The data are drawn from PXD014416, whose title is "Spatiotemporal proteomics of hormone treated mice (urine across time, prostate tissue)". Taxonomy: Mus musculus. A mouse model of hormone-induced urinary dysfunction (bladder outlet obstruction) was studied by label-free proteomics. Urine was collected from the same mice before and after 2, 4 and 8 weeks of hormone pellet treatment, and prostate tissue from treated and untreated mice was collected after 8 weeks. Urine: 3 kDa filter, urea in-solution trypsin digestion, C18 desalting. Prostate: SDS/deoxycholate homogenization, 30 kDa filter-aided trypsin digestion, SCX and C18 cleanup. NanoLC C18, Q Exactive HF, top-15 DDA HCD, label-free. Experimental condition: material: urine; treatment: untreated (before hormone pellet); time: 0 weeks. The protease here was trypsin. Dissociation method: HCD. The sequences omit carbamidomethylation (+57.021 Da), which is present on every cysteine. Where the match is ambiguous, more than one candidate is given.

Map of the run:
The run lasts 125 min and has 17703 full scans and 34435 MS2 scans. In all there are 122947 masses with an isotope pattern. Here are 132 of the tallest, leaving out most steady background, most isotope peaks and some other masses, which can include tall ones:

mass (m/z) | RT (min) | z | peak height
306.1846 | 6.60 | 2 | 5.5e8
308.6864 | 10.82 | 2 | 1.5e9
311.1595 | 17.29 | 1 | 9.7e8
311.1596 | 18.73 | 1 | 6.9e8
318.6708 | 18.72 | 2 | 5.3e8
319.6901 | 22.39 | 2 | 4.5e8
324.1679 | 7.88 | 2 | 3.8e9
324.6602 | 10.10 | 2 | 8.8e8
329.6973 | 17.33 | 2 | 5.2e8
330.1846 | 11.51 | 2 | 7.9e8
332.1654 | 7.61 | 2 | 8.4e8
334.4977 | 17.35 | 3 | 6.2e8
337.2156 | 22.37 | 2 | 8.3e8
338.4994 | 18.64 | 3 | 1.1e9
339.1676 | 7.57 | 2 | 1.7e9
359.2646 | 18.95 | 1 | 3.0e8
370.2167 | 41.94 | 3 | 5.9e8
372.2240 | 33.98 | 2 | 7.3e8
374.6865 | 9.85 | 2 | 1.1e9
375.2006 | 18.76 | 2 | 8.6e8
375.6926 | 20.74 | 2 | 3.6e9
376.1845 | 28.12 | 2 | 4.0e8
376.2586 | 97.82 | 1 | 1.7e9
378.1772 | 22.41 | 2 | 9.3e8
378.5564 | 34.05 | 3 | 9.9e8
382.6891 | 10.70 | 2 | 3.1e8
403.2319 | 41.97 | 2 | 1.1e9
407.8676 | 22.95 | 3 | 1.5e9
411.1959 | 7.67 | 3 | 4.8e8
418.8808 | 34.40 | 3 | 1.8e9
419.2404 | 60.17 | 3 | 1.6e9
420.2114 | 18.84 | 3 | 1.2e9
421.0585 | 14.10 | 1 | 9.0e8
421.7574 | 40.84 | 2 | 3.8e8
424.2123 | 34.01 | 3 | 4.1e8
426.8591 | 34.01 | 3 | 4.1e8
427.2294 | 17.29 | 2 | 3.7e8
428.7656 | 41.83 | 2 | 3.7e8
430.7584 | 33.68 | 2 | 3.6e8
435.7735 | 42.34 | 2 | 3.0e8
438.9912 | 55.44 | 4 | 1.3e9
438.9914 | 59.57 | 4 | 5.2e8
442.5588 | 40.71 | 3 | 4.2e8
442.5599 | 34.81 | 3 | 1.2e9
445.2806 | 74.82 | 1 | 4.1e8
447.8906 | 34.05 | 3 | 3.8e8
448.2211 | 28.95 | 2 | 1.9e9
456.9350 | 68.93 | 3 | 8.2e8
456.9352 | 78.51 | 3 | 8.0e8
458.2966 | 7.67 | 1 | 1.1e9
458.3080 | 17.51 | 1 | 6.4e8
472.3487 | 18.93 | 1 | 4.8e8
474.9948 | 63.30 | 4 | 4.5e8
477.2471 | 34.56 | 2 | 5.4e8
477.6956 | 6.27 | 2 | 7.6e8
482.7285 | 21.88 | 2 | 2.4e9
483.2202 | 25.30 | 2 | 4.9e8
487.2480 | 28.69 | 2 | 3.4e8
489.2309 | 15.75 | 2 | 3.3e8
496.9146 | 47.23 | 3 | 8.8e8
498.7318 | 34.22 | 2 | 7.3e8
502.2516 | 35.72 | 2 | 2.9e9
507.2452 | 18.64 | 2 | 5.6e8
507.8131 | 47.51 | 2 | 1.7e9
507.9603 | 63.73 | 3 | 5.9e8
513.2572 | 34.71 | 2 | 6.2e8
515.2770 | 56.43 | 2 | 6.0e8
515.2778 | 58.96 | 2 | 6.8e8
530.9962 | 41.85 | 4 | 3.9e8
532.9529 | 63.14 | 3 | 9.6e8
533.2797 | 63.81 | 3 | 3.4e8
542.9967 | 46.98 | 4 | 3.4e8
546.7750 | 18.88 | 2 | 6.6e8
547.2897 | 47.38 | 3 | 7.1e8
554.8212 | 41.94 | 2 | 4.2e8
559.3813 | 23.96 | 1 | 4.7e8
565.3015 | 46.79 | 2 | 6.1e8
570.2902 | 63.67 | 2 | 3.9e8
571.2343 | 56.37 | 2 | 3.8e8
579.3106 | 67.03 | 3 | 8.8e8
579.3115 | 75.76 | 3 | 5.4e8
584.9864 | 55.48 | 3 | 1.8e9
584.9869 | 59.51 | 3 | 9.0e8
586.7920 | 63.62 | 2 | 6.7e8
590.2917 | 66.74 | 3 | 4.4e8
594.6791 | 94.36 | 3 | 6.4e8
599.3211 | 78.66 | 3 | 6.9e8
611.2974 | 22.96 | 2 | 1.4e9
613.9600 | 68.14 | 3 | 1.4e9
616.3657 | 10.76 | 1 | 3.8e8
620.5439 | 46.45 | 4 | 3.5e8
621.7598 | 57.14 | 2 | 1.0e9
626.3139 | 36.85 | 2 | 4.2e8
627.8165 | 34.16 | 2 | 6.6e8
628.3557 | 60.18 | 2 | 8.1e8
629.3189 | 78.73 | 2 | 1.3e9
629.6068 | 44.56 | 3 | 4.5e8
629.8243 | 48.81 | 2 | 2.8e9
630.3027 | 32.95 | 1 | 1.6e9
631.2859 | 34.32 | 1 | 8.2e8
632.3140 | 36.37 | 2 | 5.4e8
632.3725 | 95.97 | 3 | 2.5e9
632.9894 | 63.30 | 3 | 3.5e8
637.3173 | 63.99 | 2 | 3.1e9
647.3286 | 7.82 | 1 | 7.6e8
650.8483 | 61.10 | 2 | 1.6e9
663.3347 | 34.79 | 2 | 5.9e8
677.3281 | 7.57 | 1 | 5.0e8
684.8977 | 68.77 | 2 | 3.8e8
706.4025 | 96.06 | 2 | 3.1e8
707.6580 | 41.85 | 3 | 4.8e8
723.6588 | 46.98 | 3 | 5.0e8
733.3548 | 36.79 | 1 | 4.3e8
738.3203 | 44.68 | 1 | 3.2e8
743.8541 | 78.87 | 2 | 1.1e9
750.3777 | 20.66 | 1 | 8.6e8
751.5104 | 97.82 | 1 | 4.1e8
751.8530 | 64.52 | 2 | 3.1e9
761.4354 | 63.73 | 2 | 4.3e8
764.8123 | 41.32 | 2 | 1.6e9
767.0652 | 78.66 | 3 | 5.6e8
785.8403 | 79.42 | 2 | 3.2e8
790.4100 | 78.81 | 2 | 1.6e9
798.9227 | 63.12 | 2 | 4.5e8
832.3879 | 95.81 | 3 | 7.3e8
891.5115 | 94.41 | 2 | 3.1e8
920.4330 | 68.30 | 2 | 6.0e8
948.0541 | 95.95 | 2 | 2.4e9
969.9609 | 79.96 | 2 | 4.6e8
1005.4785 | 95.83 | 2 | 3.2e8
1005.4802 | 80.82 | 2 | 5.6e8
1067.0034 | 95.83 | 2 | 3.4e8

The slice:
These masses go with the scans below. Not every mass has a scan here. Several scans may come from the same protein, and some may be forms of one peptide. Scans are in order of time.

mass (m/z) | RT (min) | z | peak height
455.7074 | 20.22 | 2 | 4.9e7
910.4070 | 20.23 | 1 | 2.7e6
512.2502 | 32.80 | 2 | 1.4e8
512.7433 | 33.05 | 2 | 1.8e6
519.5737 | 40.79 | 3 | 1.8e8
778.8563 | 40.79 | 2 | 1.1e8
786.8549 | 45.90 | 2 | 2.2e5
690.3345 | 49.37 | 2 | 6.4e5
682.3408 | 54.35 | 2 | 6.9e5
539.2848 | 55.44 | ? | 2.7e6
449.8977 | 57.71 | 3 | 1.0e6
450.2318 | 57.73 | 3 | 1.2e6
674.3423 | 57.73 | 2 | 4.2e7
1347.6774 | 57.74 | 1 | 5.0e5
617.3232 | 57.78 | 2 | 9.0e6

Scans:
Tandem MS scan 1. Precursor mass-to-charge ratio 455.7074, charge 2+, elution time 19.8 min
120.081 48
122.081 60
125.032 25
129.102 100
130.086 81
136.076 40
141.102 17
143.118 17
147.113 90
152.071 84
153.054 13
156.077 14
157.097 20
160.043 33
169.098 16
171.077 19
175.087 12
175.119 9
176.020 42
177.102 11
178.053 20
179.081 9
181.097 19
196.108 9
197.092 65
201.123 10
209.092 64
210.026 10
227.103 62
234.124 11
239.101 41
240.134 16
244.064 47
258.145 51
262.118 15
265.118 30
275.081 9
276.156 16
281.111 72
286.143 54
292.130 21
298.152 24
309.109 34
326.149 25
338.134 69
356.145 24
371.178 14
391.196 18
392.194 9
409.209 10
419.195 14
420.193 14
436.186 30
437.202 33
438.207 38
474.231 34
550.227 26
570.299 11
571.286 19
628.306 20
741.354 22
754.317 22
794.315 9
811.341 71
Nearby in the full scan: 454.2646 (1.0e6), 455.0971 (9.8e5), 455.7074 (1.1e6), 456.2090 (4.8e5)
Fragment matches:
147.11 → y1 +K
276.16 → y2 +E
436.19 → y3 +C
550.23 → y4 +N
754.32 → y6 +GF
811.34 → y7 +G
157.10 → b2 +VG
130.09 → y1-NH3
258.15 → y2-H2O
794.32 → y7-NH3
196.11 → b3-H2O
129.10 → a2
262.12 → int. GGF
120.08 → imm. F
Candidates, best first: {"VGGFNCEK": "almost certain"}

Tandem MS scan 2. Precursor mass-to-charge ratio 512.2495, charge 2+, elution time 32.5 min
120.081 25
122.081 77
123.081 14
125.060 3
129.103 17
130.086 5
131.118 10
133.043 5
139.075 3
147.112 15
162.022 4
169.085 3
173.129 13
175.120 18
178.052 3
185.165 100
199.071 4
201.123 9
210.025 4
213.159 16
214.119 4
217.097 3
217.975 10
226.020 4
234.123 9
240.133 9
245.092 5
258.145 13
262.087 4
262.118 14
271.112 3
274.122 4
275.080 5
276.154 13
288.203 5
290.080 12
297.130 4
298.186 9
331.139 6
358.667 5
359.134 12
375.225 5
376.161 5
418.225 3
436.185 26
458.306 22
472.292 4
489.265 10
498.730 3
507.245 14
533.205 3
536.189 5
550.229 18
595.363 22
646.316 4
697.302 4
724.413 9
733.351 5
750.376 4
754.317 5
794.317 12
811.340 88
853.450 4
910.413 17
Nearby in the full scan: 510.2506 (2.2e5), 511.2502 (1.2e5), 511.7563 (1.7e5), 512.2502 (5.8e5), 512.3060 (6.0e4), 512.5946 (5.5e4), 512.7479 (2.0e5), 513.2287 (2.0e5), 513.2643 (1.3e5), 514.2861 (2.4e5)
Against scan 1, the neutral mass is about 113.08 Da heavier. The peaks in common include scan 1's y1, y2, y3, y4, y6 and y7.
Fragment matches:
147.11 → y1 +K
276.15 → y2 +E
436.19 → y3 +C
550.23 → y4 +N
697.30 → y5 +F
754.32 → y6 +G
811.34 → y7 +G
910.41 → y8 +V
213.16 → b2 +IV
129.10 → y1-H2O
130.09 → y1-NH3
258.15 → y2-H2O
533.21 → y4-NH3
794.32 → y7-NH3
185.17 → a2
214.12 → int. VGG
234.12 → int. FN-CO
262.09 → int. CE-CO
262.12 → int. FN
275.08 → int. NC
290.08 → int. CE
376.16 → int. GGFN
120.08 → imm. F
133.04 → imm. C(cam)
Candidates, best first: {"IVGGFNCEK": "almost certain"}

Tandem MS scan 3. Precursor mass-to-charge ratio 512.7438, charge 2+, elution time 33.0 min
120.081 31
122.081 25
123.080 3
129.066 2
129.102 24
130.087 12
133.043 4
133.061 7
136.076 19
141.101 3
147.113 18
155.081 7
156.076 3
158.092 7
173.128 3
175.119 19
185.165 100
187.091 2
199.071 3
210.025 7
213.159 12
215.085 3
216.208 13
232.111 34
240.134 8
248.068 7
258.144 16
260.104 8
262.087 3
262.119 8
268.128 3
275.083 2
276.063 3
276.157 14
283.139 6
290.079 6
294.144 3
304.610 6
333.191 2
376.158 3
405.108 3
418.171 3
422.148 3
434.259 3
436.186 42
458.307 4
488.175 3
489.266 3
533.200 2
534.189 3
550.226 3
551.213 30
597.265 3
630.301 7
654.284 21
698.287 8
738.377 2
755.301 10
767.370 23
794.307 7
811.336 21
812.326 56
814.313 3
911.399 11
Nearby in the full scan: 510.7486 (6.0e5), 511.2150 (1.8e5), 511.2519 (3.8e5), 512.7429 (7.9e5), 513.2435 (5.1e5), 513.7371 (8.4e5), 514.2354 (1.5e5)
Against scan 2, this peptide measures about 0.99 Da heavier. Shared peaks include scan 2's b2, y1, y2 and y3. Moved by the same mass: that scan's y4 to 551.21, y5 to 698.29, y6 to 755.30, y7 to 812.33, y8 to 911.40.
Fragment matches:
147.11 → y1 +K
276.16 → y2 +E
436.19 → y3 +C
551.21 → y4 +N[Deamidated]
698.29 → y5 +F
755.30 → y6 +G
812.33 → y7 +G
911.40 → y8 +V
213.16 → b2 +IV
129.10 → y1-H2O
130.09 → y1-NH3
258.14 → y2-H2O
418.17 → y3-H2O
533.20 → y4-H2O
534.19 → y4-NH3
794.31 → y7-H2O
185.17 → a2
248.07 → int. N[Deamidated]C-CO
262.09 → int. CE-CO
262.12 → int. GGF
276.06 → int. N[Deamidated]C
290.08 → int. CE
405.11 → int. N[Deamidated]CE
120.08 → imm. F
133.04 → imm. C(cam)
Candidates, best first: {"IVGGFN[Deamidated]CEK": "almost certain"}

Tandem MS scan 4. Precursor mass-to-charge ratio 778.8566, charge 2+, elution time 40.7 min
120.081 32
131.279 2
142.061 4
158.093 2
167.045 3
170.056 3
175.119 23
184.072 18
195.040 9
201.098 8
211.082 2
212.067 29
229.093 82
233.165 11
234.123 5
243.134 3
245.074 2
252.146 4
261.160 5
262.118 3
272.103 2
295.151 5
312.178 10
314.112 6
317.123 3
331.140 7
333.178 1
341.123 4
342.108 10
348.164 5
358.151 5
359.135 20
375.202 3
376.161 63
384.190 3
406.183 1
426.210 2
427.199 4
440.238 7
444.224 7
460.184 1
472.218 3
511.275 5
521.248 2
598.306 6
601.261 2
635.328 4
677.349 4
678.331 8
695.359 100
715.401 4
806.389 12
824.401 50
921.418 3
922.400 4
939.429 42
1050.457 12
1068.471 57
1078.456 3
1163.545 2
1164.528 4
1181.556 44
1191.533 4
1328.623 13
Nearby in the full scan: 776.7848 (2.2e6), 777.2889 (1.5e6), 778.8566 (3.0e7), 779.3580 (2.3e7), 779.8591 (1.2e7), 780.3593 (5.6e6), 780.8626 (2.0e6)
Fragment matches:
175.12 → y1 +R
312.18 → y2 +H
440.24 → y3 +Q
511.28 → y4 +A
598.31 → y5 +S
695.36 → y6 +P
824.40 → y7 +E
939.43 → y8 +D
1068.47 → y9 +E
1181.56 → y10 +L
1328.62 → y11 +F
229.09 → b2 +NN
376.16 → b3 +F
158.09 → y1-NH3
295.15 → y2-NH3
677.35 → y6-H2O
678.33 → y6-NH3
806.39 → y7-H2O
921.42 → y8-H2O
922.40 → y8-NH3
1050.46 → y9-H2O
1163.55 → y10-H2O
1164.53 → y10-NH3
211.08 → b2-H2O
212.07 → b2-NH3
358.15 → b3-H2O
359.14 → b3-NH3
472.22 → b4-NH3
601.26 → b5-NH3
201.10 → a2
348.16 → a3
233.17 → int. FL-CO
234.12 → int. NF-CO
243.13 → int. LE
245.07 → int. ED
261.16 → int. FL
262.12 → int. NF
375.20 → int. NFL
384.19 → int. PSAQ
521.25 → int. PSAQH
120.08 → imm. F
Candidates, best first: {"NNFLEDEPSAQHR": "almost certain"}

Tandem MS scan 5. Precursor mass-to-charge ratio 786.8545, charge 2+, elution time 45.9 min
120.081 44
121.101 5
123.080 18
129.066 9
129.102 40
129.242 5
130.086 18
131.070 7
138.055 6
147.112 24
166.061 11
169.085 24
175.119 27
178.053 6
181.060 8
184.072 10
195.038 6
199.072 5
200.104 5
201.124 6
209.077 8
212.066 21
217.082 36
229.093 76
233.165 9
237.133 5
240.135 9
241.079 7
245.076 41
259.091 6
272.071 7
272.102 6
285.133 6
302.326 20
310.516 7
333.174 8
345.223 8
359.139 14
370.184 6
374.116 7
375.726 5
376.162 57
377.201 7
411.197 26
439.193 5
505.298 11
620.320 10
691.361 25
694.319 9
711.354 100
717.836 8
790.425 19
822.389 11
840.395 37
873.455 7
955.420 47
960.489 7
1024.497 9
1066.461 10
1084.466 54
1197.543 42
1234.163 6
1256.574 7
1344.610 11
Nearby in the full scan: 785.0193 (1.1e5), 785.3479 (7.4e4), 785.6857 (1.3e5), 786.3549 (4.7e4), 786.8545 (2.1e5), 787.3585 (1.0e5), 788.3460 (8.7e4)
Compared with scan 4, this peptide measures about 16.00 Da heavier. Shared peaks include that scan's b2, b3 and y1. Moved by the same mass: scan 4's y6 to 711.35, y7 to 840.40, y8 to 955.42, y9 to 1084.47, y10 to 1197.54.
Fragment matches:
175.12 → y1 +R
711.35 → y6
840.40 → y7 +E
955.42 → y8 +D
1084.47 → y9 +E
1197.54 → y10 +L
1344.61 → y11 +F
229.09 → b2 +NN
376.16 → b3 +F
694.32 → y6-NH3
822.39 → y7-H2O
1066.46 → y9-H2O
212.07 → b2-NH3
359.14 → b3-NH3
200.10 → int. AQ
217.08 → int. ED-CO
245.08 → int. ED
374.12 → int. EDE
120.08 → imm. F
Candidates, best first: {"NNFLEDEP[Oxidation]SAQHR": "more likely than not", "NNFLEDEPSAQH[Oxidation]R": "less likely"}
The site of the modification is ambiguous.

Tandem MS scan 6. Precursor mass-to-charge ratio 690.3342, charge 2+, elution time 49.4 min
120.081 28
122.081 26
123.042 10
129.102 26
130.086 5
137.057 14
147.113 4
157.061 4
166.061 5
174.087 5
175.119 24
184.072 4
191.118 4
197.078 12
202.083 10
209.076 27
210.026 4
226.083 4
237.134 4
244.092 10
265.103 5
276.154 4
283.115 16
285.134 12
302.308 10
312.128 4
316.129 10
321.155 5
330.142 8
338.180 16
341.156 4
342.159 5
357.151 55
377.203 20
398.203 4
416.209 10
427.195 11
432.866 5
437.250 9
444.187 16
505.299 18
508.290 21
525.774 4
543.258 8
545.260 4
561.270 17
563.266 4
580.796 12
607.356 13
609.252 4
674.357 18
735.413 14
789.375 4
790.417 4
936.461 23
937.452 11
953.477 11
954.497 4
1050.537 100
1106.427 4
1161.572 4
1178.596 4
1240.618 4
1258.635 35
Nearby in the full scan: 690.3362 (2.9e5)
Fragment matches:
175.12 → y1 +R
338.18 → y2 +Y
437.25 → y3 +V
508.29 → y4 +A
607.36 → y5 +V
735.41 → y6 +Q
953.48 → y7 +W[Dioxidation]
1050.54 → y8 +P
525.77 → y8++
1178.60 → y9 +Q
202.08 → b2 +NS
330.14 → b3 +Q
427.20 → b4 +P
321.16 → y2-NH3
936.46 → y7-NH3
1161.57 → y9-NH3
184.07 → b2-H2O
312.13 → b3-H2O
174.09 → a2
444.19 → int. QPW[Dioxidation]
543.26 → int. PW[Dioxidation]QV
Candidates, best first: {"NSQPW[Dioxidation]QVAVYR": "highly likely"}

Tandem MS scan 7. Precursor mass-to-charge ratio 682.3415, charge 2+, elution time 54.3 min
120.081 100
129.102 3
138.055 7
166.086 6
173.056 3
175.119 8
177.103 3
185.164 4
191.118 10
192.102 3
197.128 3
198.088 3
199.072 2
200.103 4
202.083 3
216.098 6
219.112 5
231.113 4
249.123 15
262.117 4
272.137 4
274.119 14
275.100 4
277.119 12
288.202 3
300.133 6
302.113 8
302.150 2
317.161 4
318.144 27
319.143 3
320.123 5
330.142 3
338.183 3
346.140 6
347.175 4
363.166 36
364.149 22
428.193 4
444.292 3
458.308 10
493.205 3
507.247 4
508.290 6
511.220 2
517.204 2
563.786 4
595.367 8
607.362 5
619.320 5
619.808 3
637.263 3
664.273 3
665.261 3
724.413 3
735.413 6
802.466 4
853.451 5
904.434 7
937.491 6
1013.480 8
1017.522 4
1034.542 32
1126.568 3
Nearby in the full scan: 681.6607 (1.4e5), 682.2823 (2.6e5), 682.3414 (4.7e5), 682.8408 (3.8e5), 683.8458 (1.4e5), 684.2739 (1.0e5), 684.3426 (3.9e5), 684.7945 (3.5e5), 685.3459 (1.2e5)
Against scan 6, this peptide measures about 15.99 Da lighter. Shared peaks include scan 6's b2, b3, y1, y2, y4, y5 and y6. Moved by the same mass: scan 6's y7 to 937.49, y8 to 1034.54.
Fragment matches:
175.12 → y1 +R
338.18 → y2 +Y
508.29 → y4 +AV
607.36 → y5 +V
735.41 → y6 +Q
937.49 → y7 +W[Oxidation]
1034.54 → y8 +P
202.08 → b2 +NS
330.14 → b3 +Q
1017.52 → y8-NH3
302.15 → a3
Candidates, best first: {"NSQPW[Oxidation]QVAVYR": "more likely than not"}

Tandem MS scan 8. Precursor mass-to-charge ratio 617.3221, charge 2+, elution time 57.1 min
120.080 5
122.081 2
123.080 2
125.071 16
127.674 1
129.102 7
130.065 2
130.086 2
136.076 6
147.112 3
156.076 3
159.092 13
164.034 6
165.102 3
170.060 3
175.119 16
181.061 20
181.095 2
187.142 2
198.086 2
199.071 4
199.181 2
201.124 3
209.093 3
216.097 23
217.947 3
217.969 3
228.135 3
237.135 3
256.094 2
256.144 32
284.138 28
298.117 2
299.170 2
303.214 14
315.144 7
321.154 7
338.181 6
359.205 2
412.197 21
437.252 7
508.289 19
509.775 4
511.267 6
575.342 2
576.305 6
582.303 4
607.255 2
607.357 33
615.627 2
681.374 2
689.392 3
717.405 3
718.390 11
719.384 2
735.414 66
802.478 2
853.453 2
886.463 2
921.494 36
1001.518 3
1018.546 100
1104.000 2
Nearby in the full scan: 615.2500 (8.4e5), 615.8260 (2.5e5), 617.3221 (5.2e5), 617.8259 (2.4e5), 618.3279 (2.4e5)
Compared with scan 6, this peptide measures about 146.02 Da lighter. Recurring here: scan 6's y1, y2, y3, y4, y5 and y6.
Fragment matches:
175.12 → y1 +R
338.18 → y2 +Y
437.25 → y3 +V
508.29 → y4 +A
607.36 → y5 +V
735.41 → y6 +Q
921.49 → y7 +W
1018.55 → y8 +P
509.78 → y8++
216.10 → b2 +SQ
321.15 → y2-NH3
718.39 → y6-NH3
1001.52 → y8-NH3
198.09 → b2-H2O
199.07 → b2-NH3
228.14 → int. QV
256.14 → int. PW-CO
284.14 → int. PW
299.17 → int. QVA
315.14 → int. WQ
412.20 → int. QPW
511.27 → int. PWQV
582.30 → int. PWQVA
681.37 → int. PWQVAV
136.08 → imm. Y
159.09 → imm. W
Candidates, best first: {"SQPWQVAVYR": "almost certain"}

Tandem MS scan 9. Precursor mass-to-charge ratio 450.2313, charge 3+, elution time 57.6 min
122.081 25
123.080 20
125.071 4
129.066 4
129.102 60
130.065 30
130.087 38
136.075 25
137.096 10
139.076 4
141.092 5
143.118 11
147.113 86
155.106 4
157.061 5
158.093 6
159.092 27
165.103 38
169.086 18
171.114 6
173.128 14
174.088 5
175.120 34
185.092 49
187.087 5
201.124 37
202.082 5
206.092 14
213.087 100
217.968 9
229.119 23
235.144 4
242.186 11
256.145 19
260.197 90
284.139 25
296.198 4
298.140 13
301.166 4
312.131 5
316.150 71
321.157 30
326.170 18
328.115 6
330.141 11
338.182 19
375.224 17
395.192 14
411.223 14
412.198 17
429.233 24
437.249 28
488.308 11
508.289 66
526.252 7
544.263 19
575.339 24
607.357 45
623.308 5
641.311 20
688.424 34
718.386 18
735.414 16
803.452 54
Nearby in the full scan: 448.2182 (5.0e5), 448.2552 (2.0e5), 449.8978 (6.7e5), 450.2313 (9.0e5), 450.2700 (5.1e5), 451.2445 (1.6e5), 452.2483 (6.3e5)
Fragment matches:
175.12 → y1 +R
338.18 → y2 +Y
437.25 → y3 +V
508.29 → y4 +A
607.36 → y5 +V
735.41 → y6 +Q
202.08 → b2 +NS
330.14 → b3 +Q
158.09 → y1-NH3
321.16 → y2-NH3
718.39 → y6-NH3
312.13 → b3-H2O
174.09 → a2
412.20 → int. QPW
136.08 → imm. Y
159.09 → imm. W
Candidates, best first: {"NSQPWQVAVYR as its M+1 isotope": "almost certain"}

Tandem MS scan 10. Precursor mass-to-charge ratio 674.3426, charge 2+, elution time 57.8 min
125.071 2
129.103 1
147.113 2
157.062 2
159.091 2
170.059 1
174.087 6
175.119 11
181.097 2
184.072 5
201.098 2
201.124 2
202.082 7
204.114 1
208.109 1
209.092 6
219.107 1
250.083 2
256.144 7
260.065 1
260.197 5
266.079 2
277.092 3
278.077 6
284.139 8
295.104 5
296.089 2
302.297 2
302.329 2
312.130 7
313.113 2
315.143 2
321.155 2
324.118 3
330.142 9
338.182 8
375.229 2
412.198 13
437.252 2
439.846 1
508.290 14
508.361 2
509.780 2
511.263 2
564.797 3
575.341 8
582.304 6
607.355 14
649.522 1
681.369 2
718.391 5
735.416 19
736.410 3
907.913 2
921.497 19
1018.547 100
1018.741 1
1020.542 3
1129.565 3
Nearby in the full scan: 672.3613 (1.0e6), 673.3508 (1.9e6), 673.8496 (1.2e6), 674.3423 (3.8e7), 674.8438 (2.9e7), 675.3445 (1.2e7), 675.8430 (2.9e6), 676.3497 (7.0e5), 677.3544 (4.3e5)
Against scan 6, this peptide measures about 31.98 Da lighter. Recurring here: that scan's b2, b3, y1, y2, y3, y4, y5 and y6. Moved by the same mass, divided by the ion's charge: that scan's y7 to 921.50, y8 to 1018.55, y8++ to 509.78.
Fragment matches:
175.12 → y1 +R
338.18 → y2 +Y
437.25 → y3 +V
508.29 → y4 +A
607.36 → y5 +V
735.42 → y6 +Q
921.50 → y7 +W
1018.55 → y8 +P
509.78 → y8++
202.08 → b2 +NS
330.14 → b3 +Q
321.16 → y2-NH3
718.39 → y6-NH3
184.07 → b2-H2O
312.13 → b3-H2O
313.11 → b3-NH3
174.09 → a2
256.14 → int. PW-CO
284.14 → int. PW
412.20 → int. QPW
582.30 → int. PWQVA
681.37 → int. PWQVAV
159.09 → imm. W
Candidates, best first: {"NSQPWQVAVYR": "almost certain"}

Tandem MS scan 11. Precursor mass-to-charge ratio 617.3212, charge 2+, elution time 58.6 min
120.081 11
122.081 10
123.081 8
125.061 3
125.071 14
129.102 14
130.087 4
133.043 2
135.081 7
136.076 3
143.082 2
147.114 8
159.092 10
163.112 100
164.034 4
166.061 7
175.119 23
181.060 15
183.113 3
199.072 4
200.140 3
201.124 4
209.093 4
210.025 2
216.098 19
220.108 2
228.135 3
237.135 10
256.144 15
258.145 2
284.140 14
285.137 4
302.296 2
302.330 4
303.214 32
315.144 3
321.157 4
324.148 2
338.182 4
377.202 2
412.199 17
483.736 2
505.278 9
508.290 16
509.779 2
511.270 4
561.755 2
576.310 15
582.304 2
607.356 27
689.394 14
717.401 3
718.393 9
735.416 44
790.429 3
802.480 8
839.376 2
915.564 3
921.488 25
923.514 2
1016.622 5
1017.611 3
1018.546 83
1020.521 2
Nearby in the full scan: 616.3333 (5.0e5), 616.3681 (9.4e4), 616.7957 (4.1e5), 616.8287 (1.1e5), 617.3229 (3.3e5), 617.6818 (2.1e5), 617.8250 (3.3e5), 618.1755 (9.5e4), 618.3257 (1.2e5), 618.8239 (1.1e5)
Same precursor as scan 8, but 2 min later. The peaks in common include that scan's y1, y2, y4, y5, y6, y7, y8 and y8++.
Fragment matches:
175.12 → y1 +R
338.18 → y2 +Y
508.29 → y4 +AV
607.36 → y5 +V
735.42 → y6 +Q
921.49 → y7 +W
1018.55 → y8 +P
509.78 → y8++
216.10 → b2 +SQ
321.16 → y2-NH3
718.39 → y6-NH3
199.07 → b2-NH3
412.20 → int. QPW
511.27 → int. PWQV
582.30 → int. PWQVA
136.08 → imm. Y
159.09 → imm. W
Candidates, best first: {"SQPWQVAVYR": "almost certain"}

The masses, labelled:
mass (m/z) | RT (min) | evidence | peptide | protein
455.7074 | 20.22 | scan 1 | VGGFNCEK | Klk1 (or a close relative)
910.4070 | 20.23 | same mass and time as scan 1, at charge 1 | VGGFNCEK | Klk1 (or a close relative)
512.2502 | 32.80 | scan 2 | IVGGFNCEK | Klk1 (or a close relative)
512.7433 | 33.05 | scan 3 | IVGGFN[Deamidated]CEK | Klk1 (or a close relative)
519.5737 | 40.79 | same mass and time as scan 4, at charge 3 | NNFLEDEPSAQHR | Klk1
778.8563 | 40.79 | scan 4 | NNFLEDEPSAQHR | Klk1
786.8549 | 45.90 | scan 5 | NNFLEDEP[Oxidation]SAQHR (uncertain) | Klk1, if the peptide is right
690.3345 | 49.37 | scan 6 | NSQPW[Dioxidation]QVAVYR | Klk1 (or a close relative)
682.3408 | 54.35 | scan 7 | NSQPW[Oxidation]QVAVYR (uncertain) | Klk1 (or a close relative), if the peptide is right
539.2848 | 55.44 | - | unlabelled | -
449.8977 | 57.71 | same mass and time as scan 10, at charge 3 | NSQPWQVAVYR | Klk1 (or a close relative)
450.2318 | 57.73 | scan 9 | NSQPWQVAVYR as its M+1 isotope | Klk1 (or a close relative)
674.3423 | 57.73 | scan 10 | NSQPWQVAVYR | Klk1 (or a close relative)
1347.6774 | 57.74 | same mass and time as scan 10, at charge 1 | NSQPWQVAVYR | Klk1 (or a close relative)
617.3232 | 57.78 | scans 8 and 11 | SQPWQVAVYR | Klk1 (or a close relative)

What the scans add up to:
- Scans 1, 2, 3, 4, 6, 8, 9, 10 and 11: 5 peptides of Kallikrein-1 (Klk1, P15947). These scans cover residues 25-44 and 78-90 of its 261 residues. 4 of the peptides could also come from a close relative. Scans 5 and 7 may belong here too.